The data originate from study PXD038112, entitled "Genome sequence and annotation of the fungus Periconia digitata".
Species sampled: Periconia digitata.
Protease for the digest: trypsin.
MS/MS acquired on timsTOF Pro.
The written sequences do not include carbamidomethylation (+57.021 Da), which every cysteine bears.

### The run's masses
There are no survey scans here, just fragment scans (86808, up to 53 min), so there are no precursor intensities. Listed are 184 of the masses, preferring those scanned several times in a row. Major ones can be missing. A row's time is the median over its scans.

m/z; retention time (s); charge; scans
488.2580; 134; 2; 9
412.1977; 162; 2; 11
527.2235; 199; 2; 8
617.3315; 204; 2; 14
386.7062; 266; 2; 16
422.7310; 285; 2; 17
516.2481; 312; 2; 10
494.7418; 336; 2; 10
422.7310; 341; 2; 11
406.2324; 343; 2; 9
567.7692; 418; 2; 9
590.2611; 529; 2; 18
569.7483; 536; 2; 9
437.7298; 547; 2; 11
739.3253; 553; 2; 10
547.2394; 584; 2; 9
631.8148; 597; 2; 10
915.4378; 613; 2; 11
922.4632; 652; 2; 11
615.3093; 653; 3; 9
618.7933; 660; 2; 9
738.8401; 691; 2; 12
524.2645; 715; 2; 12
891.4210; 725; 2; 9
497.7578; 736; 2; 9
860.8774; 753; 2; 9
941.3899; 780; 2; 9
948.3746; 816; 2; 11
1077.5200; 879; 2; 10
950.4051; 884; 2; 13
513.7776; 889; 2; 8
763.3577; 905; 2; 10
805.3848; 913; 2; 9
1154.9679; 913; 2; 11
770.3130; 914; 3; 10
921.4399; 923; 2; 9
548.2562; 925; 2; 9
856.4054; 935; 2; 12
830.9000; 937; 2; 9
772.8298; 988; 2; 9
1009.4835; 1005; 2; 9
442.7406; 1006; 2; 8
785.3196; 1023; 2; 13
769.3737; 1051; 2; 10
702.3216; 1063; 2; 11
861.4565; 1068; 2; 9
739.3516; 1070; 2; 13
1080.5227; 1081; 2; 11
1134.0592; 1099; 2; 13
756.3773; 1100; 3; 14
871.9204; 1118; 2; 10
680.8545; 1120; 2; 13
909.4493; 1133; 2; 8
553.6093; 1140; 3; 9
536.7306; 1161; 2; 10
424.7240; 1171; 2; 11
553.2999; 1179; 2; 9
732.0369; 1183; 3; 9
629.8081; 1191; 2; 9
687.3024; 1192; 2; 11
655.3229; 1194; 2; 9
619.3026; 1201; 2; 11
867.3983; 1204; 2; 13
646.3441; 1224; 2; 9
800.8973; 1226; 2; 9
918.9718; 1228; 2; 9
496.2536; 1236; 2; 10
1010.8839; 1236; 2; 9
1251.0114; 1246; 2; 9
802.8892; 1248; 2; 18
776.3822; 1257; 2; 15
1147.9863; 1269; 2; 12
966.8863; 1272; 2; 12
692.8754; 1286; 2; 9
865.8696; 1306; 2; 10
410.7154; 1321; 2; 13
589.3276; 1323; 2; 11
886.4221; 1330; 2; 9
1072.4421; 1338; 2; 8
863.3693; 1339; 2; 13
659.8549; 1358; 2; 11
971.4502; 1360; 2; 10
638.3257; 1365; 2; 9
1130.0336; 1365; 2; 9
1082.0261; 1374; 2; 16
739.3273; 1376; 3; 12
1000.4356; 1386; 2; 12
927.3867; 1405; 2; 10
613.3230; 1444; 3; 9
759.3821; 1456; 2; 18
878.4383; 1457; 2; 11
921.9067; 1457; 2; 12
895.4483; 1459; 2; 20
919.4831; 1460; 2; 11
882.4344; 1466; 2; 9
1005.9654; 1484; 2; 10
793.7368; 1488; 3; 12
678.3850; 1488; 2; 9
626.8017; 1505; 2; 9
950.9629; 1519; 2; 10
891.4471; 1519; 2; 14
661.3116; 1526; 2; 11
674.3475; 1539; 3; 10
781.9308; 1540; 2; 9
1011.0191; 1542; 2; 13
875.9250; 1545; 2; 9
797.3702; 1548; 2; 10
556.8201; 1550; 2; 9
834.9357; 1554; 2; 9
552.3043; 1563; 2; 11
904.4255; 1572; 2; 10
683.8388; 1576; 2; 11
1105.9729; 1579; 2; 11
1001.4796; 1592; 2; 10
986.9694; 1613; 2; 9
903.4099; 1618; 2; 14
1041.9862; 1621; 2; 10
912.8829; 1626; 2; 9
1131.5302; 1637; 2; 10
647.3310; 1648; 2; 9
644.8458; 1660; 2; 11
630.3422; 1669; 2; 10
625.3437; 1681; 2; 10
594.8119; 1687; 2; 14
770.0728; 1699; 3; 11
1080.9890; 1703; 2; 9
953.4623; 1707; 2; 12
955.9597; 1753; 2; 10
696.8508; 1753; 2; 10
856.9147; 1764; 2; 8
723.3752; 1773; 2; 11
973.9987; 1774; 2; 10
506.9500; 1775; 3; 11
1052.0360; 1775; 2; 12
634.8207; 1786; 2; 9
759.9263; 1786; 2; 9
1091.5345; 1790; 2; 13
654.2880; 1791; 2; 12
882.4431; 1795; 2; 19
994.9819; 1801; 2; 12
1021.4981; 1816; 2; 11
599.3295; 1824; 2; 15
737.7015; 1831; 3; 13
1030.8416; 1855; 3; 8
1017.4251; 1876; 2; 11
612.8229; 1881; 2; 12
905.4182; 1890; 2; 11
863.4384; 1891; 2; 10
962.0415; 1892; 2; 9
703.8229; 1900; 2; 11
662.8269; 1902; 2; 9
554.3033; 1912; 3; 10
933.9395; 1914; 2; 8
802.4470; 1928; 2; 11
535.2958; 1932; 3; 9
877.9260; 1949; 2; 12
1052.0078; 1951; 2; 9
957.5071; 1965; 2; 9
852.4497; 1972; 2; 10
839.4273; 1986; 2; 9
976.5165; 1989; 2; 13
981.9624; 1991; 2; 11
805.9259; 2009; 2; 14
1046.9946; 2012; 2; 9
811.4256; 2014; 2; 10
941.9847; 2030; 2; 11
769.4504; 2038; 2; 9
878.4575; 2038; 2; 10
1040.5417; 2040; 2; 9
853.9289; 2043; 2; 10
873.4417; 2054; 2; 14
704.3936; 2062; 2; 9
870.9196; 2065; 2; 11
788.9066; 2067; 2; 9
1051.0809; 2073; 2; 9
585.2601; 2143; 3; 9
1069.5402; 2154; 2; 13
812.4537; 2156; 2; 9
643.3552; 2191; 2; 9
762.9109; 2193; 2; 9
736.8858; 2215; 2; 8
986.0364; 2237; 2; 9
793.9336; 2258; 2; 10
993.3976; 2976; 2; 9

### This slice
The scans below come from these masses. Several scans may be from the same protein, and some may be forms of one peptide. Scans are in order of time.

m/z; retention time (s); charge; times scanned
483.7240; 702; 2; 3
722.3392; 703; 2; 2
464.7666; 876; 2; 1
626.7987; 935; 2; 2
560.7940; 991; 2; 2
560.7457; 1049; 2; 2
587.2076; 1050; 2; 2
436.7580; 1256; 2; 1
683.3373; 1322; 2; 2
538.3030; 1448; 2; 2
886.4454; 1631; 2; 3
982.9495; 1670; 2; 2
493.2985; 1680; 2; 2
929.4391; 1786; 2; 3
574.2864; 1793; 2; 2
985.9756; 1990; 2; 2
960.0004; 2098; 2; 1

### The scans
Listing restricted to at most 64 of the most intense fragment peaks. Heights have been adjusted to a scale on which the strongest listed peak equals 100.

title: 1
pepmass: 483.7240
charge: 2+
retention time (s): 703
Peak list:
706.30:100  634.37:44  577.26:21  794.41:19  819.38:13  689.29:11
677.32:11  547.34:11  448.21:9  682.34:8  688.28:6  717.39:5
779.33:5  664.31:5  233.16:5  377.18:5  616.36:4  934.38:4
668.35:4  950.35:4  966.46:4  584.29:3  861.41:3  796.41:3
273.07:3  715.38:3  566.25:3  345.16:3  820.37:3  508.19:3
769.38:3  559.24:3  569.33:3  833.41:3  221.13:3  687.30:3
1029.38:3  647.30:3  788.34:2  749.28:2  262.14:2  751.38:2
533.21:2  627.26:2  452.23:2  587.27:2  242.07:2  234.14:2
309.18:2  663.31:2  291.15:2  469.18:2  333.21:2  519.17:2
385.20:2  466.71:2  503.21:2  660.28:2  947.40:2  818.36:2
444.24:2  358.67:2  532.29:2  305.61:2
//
Peak labels: 233.16 a2, 377.18 y3, 448.21 y4, 559.24 y5-H2O, 577.26 y5, 687.30 b6-H2O, 688.28 y6-H2O, 706.30 y6, 819.38 y7, 966.46 parent
Ranking:
#1 FIEEADSR [0.90]

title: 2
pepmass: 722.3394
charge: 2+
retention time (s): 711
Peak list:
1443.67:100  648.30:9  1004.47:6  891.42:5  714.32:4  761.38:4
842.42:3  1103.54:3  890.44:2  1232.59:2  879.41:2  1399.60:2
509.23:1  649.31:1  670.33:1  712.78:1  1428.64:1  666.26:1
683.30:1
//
Peak labels: 648.30 y6, 666.26 b6-NH3, 683.30 b6, 761.38 y7, 890.44 y8, 1004.47 y9, 1103.54 y10, 1232.59 y11
Ranking:
#1 PNEVNEISNANSR [0.99]
Protein: Ribosomal protein L19 (PDIGIT_LOCUS8184, A0A9W4XVW2)

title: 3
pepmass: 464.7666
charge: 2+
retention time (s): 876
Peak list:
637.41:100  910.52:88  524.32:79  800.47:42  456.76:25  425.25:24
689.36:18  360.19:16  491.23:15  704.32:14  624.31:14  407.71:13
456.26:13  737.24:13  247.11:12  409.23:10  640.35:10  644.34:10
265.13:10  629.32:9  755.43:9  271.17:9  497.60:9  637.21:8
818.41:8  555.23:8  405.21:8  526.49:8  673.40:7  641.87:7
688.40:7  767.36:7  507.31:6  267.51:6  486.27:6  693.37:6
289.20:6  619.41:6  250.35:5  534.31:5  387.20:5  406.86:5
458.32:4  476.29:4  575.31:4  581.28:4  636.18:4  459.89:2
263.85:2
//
Peak labels: 271.17 y2-NH3, 387.20 b3-H2O, 405.21 b3, 425.25 y3, 456.26 parent-NH3^2, 486.27 b4-H2O, 507.31 y4-NH3, 524.32 y4, 624.31 b5-NH3, 637.41 y5, 800.47 y6
Ranking:
#1 QYLVHLR [0.95]
Protein: Malic enzyme (PDIGIT_LOCUS8353, A0A9W4UGG4)

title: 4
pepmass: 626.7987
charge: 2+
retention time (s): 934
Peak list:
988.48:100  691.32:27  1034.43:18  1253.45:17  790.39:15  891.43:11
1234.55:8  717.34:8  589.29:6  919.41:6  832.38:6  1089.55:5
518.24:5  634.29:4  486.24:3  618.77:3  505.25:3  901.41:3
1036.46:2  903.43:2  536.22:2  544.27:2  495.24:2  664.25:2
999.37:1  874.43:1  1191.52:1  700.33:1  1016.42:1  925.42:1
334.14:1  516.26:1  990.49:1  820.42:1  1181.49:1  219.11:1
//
Peak labels: 486.24 y9-NH3^2, 505.25 y4, 544.27 b5-H2O, 634.29 y5, 691.32 y6, 790.39 y7, 891.43 y8, 988.48 y9, 1089.55 y10
Ranking:
#1 YTPTVGEACVR [0.99]
Protein: Malic enzyme (PDIGIT_LOCUS8353, A0A9W4UGG4)

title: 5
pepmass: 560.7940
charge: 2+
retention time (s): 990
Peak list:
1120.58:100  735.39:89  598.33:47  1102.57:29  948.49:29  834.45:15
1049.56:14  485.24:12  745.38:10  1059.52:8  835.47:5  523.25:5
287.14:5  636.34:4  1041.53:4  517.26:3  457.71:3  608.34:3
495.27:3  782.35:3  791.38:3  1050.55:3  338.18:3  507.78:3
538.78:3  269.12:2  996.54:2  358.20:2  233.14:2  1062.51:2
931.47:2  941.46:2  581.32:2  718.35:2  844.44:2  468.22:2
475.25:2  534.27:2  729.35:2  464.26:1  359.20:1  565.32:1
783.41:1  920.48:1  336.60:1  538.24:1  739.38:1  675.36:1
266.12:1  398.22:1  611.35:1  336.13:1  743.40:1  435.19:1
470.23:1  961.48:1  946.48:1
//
Peak labels: 269.12 b3-H2O, 287.14 b3, 338.18 y2, 464.26 int. NVHL, 468.22 y3-NH3, 485.24 y3, 495.27 a5, 523.25 b5, 581.32 y4-NH3, 598.33 y4, 636.34 b6, 718.35 y5-NH3, 735.39 y5, 783.41 b7, 834.45 y6, 931.47 y7-NH3, 946.48 b8, 948.49 y7, 1049.56 y8, 1120.58 parent
Ranking:
#1 ATNVHLFYR [0.99]
Protein: Malic enzyme (PDIGIT_LOCUS8353, A0A9W4UGG4)

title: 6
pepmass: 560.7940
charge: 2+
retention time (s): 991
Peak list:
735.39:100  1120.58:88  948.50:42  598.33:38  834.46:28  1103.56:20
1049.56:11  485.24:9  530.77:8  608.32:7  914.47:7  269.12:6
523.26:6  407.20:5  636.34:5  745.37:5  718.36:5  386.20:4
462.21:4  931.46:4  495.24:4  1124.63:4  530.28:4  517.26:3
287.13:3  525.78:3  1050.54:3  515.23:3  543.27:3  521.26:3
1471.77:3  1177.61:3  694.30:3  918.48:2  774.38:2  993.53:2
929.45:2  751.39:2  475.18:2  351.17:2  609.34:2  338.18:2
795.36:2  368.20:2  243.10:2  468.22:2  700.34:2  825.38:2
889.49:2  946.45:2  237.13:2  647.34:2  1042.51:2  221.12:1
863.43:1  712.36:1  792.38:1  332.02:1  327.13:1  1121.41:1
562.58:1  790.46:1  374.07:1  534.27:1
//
The same precursor as scan 5 and at about the same time. Recurring here: scan 5's b6, y2, y3, y4, y5, y6, y7 and y8.
Peak labels: 237.13 int. VH, 269.12 b3-H2O, 287.13 b3, 338.18 y2, 351.17 int. NVH, 368.20 y5^2, 386.20 b4, 468.22 y3-NH3, 485.24 y3, 523.26 b5, 598.33 y4, 636.34 b6, 718.36 y5-NH3, 735.39 y5, 834.46 y6, 918.48 a8, 929.45 b8-NH3, 931.46 y7-NH3, 946.45 b8, 948.50 y7, 1049.56 y8, 1120.58 parent
Ranking:
#1 ATNVHLFYR [0.99]
Protein: Malic enzyme (PDIGIT_LOCUS8353, A0A9W4UGG4)

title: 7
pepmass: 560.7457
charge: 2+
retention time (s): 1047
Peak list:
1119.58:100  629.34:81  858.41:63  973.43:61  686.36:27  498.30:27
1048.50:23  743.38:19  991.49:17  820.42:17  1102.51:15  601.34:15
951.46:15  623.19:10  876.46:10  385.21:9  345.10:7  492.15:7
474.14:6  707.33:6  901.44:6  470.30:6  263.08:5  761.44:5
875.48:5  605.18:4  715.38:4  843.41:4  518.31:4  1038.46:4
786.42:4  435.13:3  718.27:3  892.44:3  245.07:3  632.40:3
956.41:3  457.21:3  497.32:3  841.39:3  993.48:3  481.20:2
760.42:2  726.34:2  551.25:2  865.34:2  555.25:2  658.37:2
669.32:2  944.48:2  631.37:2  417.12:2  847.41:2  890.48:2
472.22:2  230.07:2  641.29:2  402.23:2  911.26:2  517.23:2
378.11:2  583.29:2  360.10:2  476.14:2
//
Peak labels: 263.08 y2, 345.10 int. GGDD, 360.10 y3-H2O, 378.11 y3, 385.21 b3, 417.12 y4-H2O, 435.13 y4, 470.30 a4, 474.14 y5-H2O, 492.15 y5, 498.30 b4, 601.34 a5, 605.18 y6-H2O, 623.19 y6, 629.34 b5, 658.37 a6, 669.32 b6-NH3, 686.36 b6, 715.38 a7, 718.27 y7-H2O, 726.34 b7-NH3, 743.38 b7, 858.41 b8, 956.41 b9-NH3, 973.43 b9
Ranking:
#1 RVELMGGDDE [0.99]
Protein: Ribosomal protein L19 (PDIGIT_LOCUS8184, A0A9W4XVW2)

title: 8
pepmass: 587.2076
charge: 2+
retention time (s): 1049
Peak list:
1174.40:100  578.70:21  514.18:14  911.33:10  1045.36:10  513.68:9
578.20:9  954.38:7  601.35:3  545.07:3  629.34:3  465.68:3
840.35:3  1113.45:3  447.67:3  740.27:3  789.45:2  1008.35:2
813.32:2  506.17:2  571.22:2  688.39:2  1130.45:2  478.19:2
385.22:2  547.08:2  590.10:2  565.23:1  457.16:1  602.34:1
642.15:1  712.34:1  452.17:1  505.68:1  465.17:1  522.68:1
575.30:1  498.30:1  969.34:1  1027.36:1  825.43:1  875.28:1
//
Against scan 7, the neutral mass is about 52.92 Da heavier. The peaks in common include scan 7's b3, b4 and b5. Shifted by that mass: that scan's b8 to 911.33, y5 to 545.07.
Peak labels: 385.22 b3, 498.30 b4, 513.68 b9^2, 545.07 y5, 578.20 parent-H2O^2, 578.70 parent-NH3^2, 601.35 a5, 629.34 b5, 911.33 b8, 1008.35 b9-H2O
Ranking:
#1 RVELMGGDDE and an iron(III) ion in place of three protons (+52.911 Da), position not fixed by the fragments [0.90]
Protein: Ribosomal protein L19 (PDIGIT_LOCUS8184, A0A9W4XVW2)

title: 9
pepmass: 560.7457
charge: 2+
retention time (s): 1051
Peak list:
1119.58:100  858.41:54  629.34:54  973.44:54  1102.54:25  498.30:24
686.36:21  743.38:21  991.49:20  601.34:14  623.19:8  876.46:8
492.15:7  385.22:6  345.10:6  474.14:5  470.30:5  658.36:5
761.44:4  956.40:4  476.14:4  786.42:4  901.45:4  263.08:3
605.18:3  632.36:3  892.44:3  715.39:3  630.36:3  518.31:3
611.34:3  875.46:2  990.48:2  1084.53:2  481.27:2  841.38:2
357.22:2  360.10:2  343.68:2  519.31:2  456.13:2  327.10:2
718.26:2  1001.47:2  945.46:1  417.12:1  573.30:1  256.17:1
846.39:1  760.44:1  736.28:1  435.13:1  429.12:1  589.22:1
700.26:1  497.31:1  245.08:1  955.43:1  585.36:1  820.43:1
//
Same precursor as scan 7 and at about the same time. Shared peaks include scan 7's b6, b7, b8, b9, y2, y4, y5 and y6.
Peak labels: 245.08 y2-H2O, 256.17 b2, 263.08 y2, 343.68 b6^2, 345.10 int. GGDD, 357.22 a3, 360.10 y3-H2O, 385.22 b3, 417.12 y4-H2O, 435.13 y4, 470.30 a4, 474.14 y5-H2O, 481.27 b4-NH3, 492.15 y5, 498.30 b4, 601.34 a5, 605.18 y6-H2O, 611.34 b5-H2O, 623.19 y6, 629.34 b5, 658.36 a6, 686.36 b6, 715.39 a7, 718.26 y7-H2O, 736.28 y7, 743.38 b7, 841.38 b8-NH3, 858.41 b8, 955.43 b9-H2O, 956.40 b9-NH3, 973.44 b9
Ranking:
#1 RVELMGGDDE [0.99]
Protein: Ribosomal protein L19 (PDIGIT_LOCUS8184, A0A9W4XVW2)

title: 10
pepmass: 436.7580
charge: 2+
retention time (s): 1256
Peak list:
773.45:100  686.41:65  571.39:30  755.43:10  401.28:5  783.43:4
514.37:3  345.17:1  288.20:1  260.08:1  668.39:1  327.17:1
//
Peak labels: 260.08 int. SDG, 288.20 y2, 401.28 y3, 514.37 y4, 571.39 y5, 686.41 y6, 755.43 y7-H2O, 773.45 y7
Ranking:
#1 VSDGLIIR [0.99]
Protein: Ribosomal protein L19 (PDIGIT_LOCUS8184, A0A9W4XVW2)

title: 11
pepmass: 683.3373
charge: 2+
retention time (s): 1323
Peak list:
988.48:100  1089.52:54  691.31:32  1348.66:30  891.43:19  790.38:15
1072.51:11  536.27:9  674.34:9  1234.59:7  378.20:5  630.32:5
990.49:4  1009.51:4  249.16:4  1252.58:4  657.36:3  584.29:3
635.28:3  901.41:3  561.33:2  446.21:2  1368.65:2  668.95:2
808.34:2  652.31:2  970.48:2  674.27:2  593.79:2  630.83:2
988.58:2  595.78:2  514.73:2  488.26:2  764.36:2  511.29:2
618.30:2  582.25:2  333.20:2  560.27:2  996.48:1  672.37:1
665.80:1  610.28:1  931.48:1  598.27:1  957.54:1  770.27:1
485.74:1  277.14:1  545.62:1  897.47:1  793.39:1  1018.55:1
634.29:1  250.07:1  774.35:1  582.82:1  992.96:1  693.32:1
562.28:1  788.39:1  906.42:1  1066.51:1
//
Against scan 4, this peptide measures about 113.08 Da heavier. Recurring here: scan 4's y5, y6, y7, y8, y9 and y10.
Peak labels: 249.16 a2, 378.20 b3, 485.74 y9-H2O^2, 536.27 y10-H2O^2, 634.29 y5, 657.36 b6-H2O, 674.34 parent-H2O^2, 691.31 y6, 790.38 y7, 891.43 y8, 970.48 y9-H2O, 988.48 y9, 1072.51 y10-NH3, 1089.52 y10, 1252.58 y11
Ranking:
#1 IYTPTVGEACVR [0.99]
Protein: Malic enzyme (PDIGIT_LOCUS8353, A0A9W4UGG4)

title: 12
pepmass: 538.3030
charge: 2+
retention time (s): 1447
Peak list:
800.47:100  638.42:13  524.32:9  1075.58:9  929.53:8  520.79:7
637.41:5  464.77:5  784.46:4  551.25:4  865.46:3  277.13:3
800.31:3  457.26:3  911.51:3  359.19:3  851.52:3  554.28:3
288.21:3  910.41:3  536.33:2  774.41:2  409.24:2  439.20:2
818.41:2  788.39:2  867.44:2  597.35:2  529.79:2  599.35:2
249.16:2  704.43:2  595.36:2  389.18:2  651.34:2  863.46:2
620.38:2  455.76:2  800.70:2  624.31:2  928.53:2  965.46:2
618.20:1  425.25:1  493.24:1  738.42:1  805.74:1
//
Compared with scan 3, this peptide measures about 147.07 Da heavier. Shared peaks include that scan's y4, y5 and y6.
Peak labels: 439.20 b3, 464.77 y7^2, 524.32 y4, 529.79 parent-NH3^2, 620.38 y5-NH3, 637.41 y5, 651.34 b5, 788.39 b6, 800.47 y6, 911.51 y7-NH3, 928.53 y7
Ranking:
#1 FQYLVHLR [0.99]
Protein: Malic enzyme (PDIGIT_LOCUS8353, A0A9W4UGG4)

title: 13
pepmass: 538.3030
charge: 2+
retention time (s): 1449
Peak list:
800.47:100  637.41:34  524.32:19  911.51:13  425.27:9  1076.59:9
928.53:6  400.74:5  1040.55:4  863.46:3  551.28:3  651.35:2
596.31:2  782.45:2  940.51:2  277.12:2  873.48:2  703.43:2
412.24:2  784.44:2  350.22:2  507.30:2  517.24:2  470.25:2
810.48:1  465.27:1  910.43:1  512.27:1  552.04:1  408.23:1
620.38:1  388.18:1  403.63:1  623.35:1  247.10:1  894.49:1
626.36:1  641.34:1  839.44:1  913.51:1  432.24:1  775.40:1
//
Same precursor as scan 12 and at about the same time. Recurring here: scan 12's b5, y4, y5, y6 and y7.
Peak labels: 350.22 int. LVH, 400.74 y6^2, 408.23 y3-NH3, 425.27 y3, 507.30 y4-NH3, 524.32 y4, 620.38 y5-NH3, 623.35 a5, 637.41 y5, 651.35 b5, 800.47 y6, 911.51 y7-NH3, 928.53 y7
Ranking:
#1 FQYLVHLR [0.99]
Protein: Malic enzyme (PDIGIT_LOCUS8353, A0A9W4UGG4)

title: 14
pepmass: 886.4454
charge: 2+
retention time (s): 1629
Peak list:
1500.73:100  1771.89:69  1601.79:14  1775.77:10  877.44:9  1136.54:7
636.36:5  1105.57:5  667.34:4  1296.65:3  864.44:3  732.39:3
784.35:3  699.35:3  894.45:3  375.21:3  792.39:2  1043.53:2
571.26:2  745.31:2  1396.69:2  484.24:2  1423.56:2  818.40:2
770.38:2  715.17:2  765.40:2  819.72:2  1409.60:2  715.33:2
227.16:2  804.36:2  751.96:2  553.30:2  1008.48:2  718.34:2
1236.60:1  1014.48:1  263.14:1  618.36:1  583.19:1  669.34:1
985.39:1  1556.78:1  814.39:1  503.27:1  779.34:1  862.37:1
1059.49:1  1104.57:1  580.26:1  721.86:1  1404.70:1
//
Peak labels: -
Ranking: unassigned

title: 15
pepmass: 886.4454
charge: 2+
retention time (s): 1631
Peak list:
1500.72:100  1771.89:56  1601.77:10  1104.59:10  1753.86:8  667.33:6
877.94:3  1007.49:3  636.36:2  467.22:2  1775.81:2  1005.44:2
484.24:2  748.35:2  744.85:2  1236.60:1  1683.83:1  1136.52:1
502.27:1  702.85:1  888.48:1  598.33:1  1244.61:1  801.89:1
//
Peak labels: 502.27 y4, 636.36 b7, 877.94 parent-NH3^2, 1007.49 y8, 1136.52 y9, 1500.72 y13, 1601.77 y14
Ranking:
#1 GLTPPAVENYEVQAQR [0.80]
#2 something unlisted [0.20]
Protein: Malic enzyme (PDIGIT_LOCUS8353, A0A9W4UGG4), if the peptide is right

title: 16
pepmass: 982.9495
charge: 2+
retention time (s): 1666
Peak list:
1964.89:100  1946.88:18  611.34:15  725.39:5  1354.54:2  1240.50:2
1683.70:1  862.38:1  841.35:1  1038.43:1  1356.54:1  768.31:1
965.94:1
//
Peak labels: 611.34 y5, 725.39 y6, 862.38 y16^2, 1038.43 b10, 1240.50 b12, 1354.54 b13, 1964.89 parent
Ranking:
#1 QLSTTGGDYDMANPPELR [0.60]
#2 something unlisted [0.40]
Protein: Malic enzyme (PDIGIT_LOCUS8353, A0A9W4UGG4), if the peptide is right

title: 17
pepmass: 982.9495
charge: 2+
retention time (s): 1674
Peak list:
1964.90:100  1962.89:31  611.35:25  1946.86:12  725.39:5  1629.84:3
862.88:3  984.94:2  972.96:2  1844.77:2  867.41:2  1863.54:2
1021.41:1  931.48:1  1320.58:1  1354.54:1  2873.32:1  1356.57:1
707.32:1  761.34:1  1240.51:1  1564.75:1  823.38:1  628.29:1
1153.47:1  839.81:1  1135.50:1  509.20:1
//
Peak labels: 611.35 y5, 628.29 b7-NH3, 725.39 y6, 1021.41 b10-NH3, 1240.51 b12, 1320.58 y11, 1354.54 b13, 1964.90 parent
Ranking:
#1 QLSTTGGDYDMANPPELR [0.60]
#2 something unlisted [0.40]
Protein: Malic enzyme (PDIGIT_LOCUS8353, A0A9W4UGG4), if the peptide is right

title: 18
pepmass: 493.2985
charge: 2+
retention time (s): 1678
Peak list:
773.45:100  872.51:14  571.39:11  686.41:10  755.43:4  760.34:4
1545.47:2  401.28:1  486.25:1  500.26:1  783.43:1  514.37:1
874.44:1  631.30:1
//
Compared with scan 10, this peptide measures about 113.08 Da heavier. Shared peaks include that scan's y3, y4, y5, y6 and y7.
Peak labels: 401.28 y3, 514.37 y4, 571.39 y5, 686.41 y6, 755.43 y7-H2O, 773.45 y7, 872.51 y8
Ranking:
#1 LVSDGLIIR [0.99]
Protein: Ribosomal protein L19 (PDIGIT_LOCUS8184, A0A9W4XVW2)

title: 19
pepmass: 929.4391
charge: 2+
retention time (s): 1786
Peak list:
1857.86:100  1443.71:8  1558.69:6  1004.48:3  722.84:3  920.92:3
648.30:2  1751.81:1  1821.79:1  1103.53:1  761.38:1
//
Against scan 2, this peptide measures about 414.20 Da heavier. The peaks in common include scan 2's y6, y7 and y10.
Peak labels: 648.30 y6, 761.38 y7, 920.92 parent-NH3^2, 1103.53 y10, 1558.69 y14, 1857.86 parent
Ranking:
#1 WLDPNEVNEISNANSR [0.90]
Protein: Ribosomal protein L19 (PDIGIT_LOCUS8184, A0A9W4XVW2)

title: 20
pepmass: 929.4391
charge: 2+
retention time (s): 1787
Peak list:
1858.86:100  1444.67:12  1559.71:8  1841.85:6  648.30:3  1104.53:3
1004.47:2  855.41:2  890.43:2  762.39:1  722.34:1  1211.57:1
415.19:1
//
Compared with scan 2, this peptide measures about 414.20 Da heavier. Shared peaks include scan 2's y6, y8 and y9.
Peak labels: 415.19 b3, 648.30 y6, 722.34 y13^2, 890.43 y8, 1004.47 y9
Ranking:
#1 WLDPNEVNEISNANSR [0.90]
Protein: Ribosomal protein L19 (PDIGIT_LOCUS8184, A0A9W4XVW2)

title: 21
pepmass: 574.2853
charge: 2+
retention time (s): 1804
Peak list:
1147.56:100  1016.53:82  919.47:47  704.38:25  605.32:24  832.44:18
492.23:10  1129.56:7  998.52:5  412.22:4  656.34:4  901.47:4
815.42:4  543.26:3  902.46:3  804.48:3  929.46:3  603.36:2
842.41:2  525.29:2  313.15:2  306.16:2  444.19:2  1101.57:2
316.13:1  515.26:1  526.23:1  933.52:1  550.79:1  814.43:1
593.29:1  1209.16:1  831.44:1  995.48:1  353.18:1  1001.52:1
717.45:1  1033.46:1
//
Peak labels: 306.16 y2, 313.15 int. PSQ, 316.13 b3, 412.22 int. PSQV, 444.19 b4, 492.23 y3, 515.26 a5, 526.23 b5-NH3, 543.26 b5, 605.32 y4, 656.34 b6, 704.38 y5, 815.42 y6-NH3, 832.44 y6, 842.41 b7, 901.47 y7-H2O, 902.46 y7-NH3, 919.47 y7, 998.52 y8-H2O, 1016.53 y8, 1147.56 parent
Ranking:
#1 MPSQVLWMR [0.99]
Protein: Ribosomal protein L19 (PDIGIT_LOCUS8184, A0A9W4XVW2)

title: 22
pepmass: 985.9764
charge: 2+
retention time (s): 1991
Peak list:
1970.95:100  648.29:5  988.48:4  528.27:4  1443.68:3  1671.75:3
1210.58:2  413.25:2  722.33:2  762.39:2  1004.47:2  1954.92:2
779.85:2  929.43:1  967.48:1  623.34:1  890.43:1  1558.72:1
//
Relative to scan 20, this peptide measures about 113.07 Da heavier. Shared peaks include that scan's y6, y8, y9 and y13^2. Moved by the same mass: scan 20's b3 to 528.27 (b4 here).
Peak labels: 413.25 b3, 528.27 b4, 648.29 y6, 722.33 y13^2, 779.85 y14^2, 890.43 y8, 929.43 y16^2, 967.48 b8, 1004.47 y9, 1210.58 b10, 1443.68 y13, 1558.72 y14, 1970.95 parent
Ranking:
#1 IWLDPNEVNEISNANSR [0.90]
Protein: Ribosomal protein L19 (PDIGIT_LOCUS8184, A0A9W4XVW2)

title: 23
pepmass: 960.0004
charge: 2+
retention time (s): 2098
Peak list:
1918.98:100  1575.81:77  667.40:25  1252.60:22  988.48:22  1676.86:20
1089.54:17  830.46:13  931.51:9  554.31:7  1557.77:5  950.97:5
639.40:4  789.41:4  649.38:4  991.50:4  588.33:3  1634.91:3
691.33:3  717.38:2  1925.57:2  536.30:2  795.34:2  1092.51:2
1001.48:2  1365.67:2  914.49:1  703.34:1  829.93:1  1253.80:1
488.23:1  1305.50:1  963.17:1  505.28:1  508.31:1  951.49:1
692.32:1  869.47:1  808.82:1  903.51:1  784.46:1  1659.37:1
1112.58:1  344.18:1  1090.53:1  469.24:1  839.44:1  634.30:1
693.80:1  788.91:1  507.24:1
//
Relative to scan 11, this peptide measures about 553.33 Da heavier. Recurring here: that scan's y5, y6, y9, y10 and y11. Shifted by that mass: that scan's b3 to 931.51 (b8 here).
Peak labels: 344.18 b3, 488.23 y4-NH3, 536.30 b5-H2O, 554.31 b5, 634.30 y5, 649.38 b6-H2O, 667.40 b6, 691.33 y6, 829.93 y15-H2O^2, 830.46 b7, 903.51 a8, 931.51 b8, 951.49 parent-NH3^2, 988.48 y9, 1089.54 y10, 1252.60 y11, 1365.67 y12, 1575.81 y14, 1676.86 y15, 1918.98 parent
Ranking:
#1 ELTPLIYTPTVGEACVR [0.99]
Protein: Malic enzyme (PDIGIT_LOCUS8353, A0A9W4UGG4)

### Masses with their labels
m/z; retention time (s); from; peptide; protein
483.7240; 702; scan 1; FIEEADSR; -
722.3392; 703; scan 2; PNEVNEISNANSR; Ribosomal protein L19 (A0A9W4XVW2)
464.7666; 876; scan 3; QYLVHLR; Malic enzyme (A0A9W4UGG4)
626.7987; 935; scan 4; YTPTVGEACVR; Malic enzyme (A0A9W4UGG4)
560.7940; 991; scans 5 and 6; ATNVHLFYR; Malic enzyme (A0A9W4UGG4)
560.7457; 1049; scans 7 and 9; RVELMGGDDE; Ribosomal protein L19 (A0A9W4XVW2)
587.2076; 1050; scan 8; RVELMGGDDE + an iron(III) ion in place of three protons (+52.911 Da) (site open); Ribosomal protein L19 (A0A9W4XVW2)
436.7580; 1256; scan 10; VSDGLIIR; Ribosomal protein L19 (A0A9W4XVW2)
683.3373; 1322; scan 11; IYTPTVGEACVR; Malic enzyme (A0A9W4UGG4)
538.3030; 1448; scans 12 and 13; FQYLVHLR; Malic enzyme (A0A9W4UGG4)
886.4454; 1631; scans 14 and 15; GLTPPAVENYEVQAQR (uncertain); Malic enzyme (A0A9W4UGG4), if the peptide is right
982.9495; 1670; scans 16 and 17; QLSTTGGDYDMANPPELR (uncertain); Malic enzyme (A0A9W4UGG4), if the peptide is right
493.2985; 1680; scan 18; LVSDGLIIR; Ribosomal protein L19 (A0A9W4XVW2)
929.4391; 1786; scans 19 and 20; WLDPNEVNEISNANSR; Ribosomal protein L19 (A0A9W4XVW2)
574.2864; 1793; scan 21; MPSQVLWMR; Ribosomal protein L19 (A0A9W4XVW2)
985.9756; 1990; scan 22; IWLDPNEVNEISNANSR; Ribosomal protein L19 (A0A9W4XVW2)
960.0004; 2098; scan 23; ELTPLIYTPTVGEACVR; Malic enzyme (A0A9W4UGG4)

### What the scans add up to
- Scans 2, 7, 8, 9, 10, 18, 19, 20, 21 and 22: 7 peptides of Ribosomal protein L19 (PDIGIT_LOCUS8184, A0A9W4XVW2). These scans cover residues 30-46, 52-60, 97-105 and 189-198 of its 198 residues.
- Scans 3, 4, 5, 6, 11, 12, 13 and 23: 6 peptides of Malic enzyme (PDIGIT_LOCUS8353, A0A9W4UGG4). These scans cover residues 107-123 and 131-147 of its 620 residues. Scans 15, 16 and 17 may belong here too.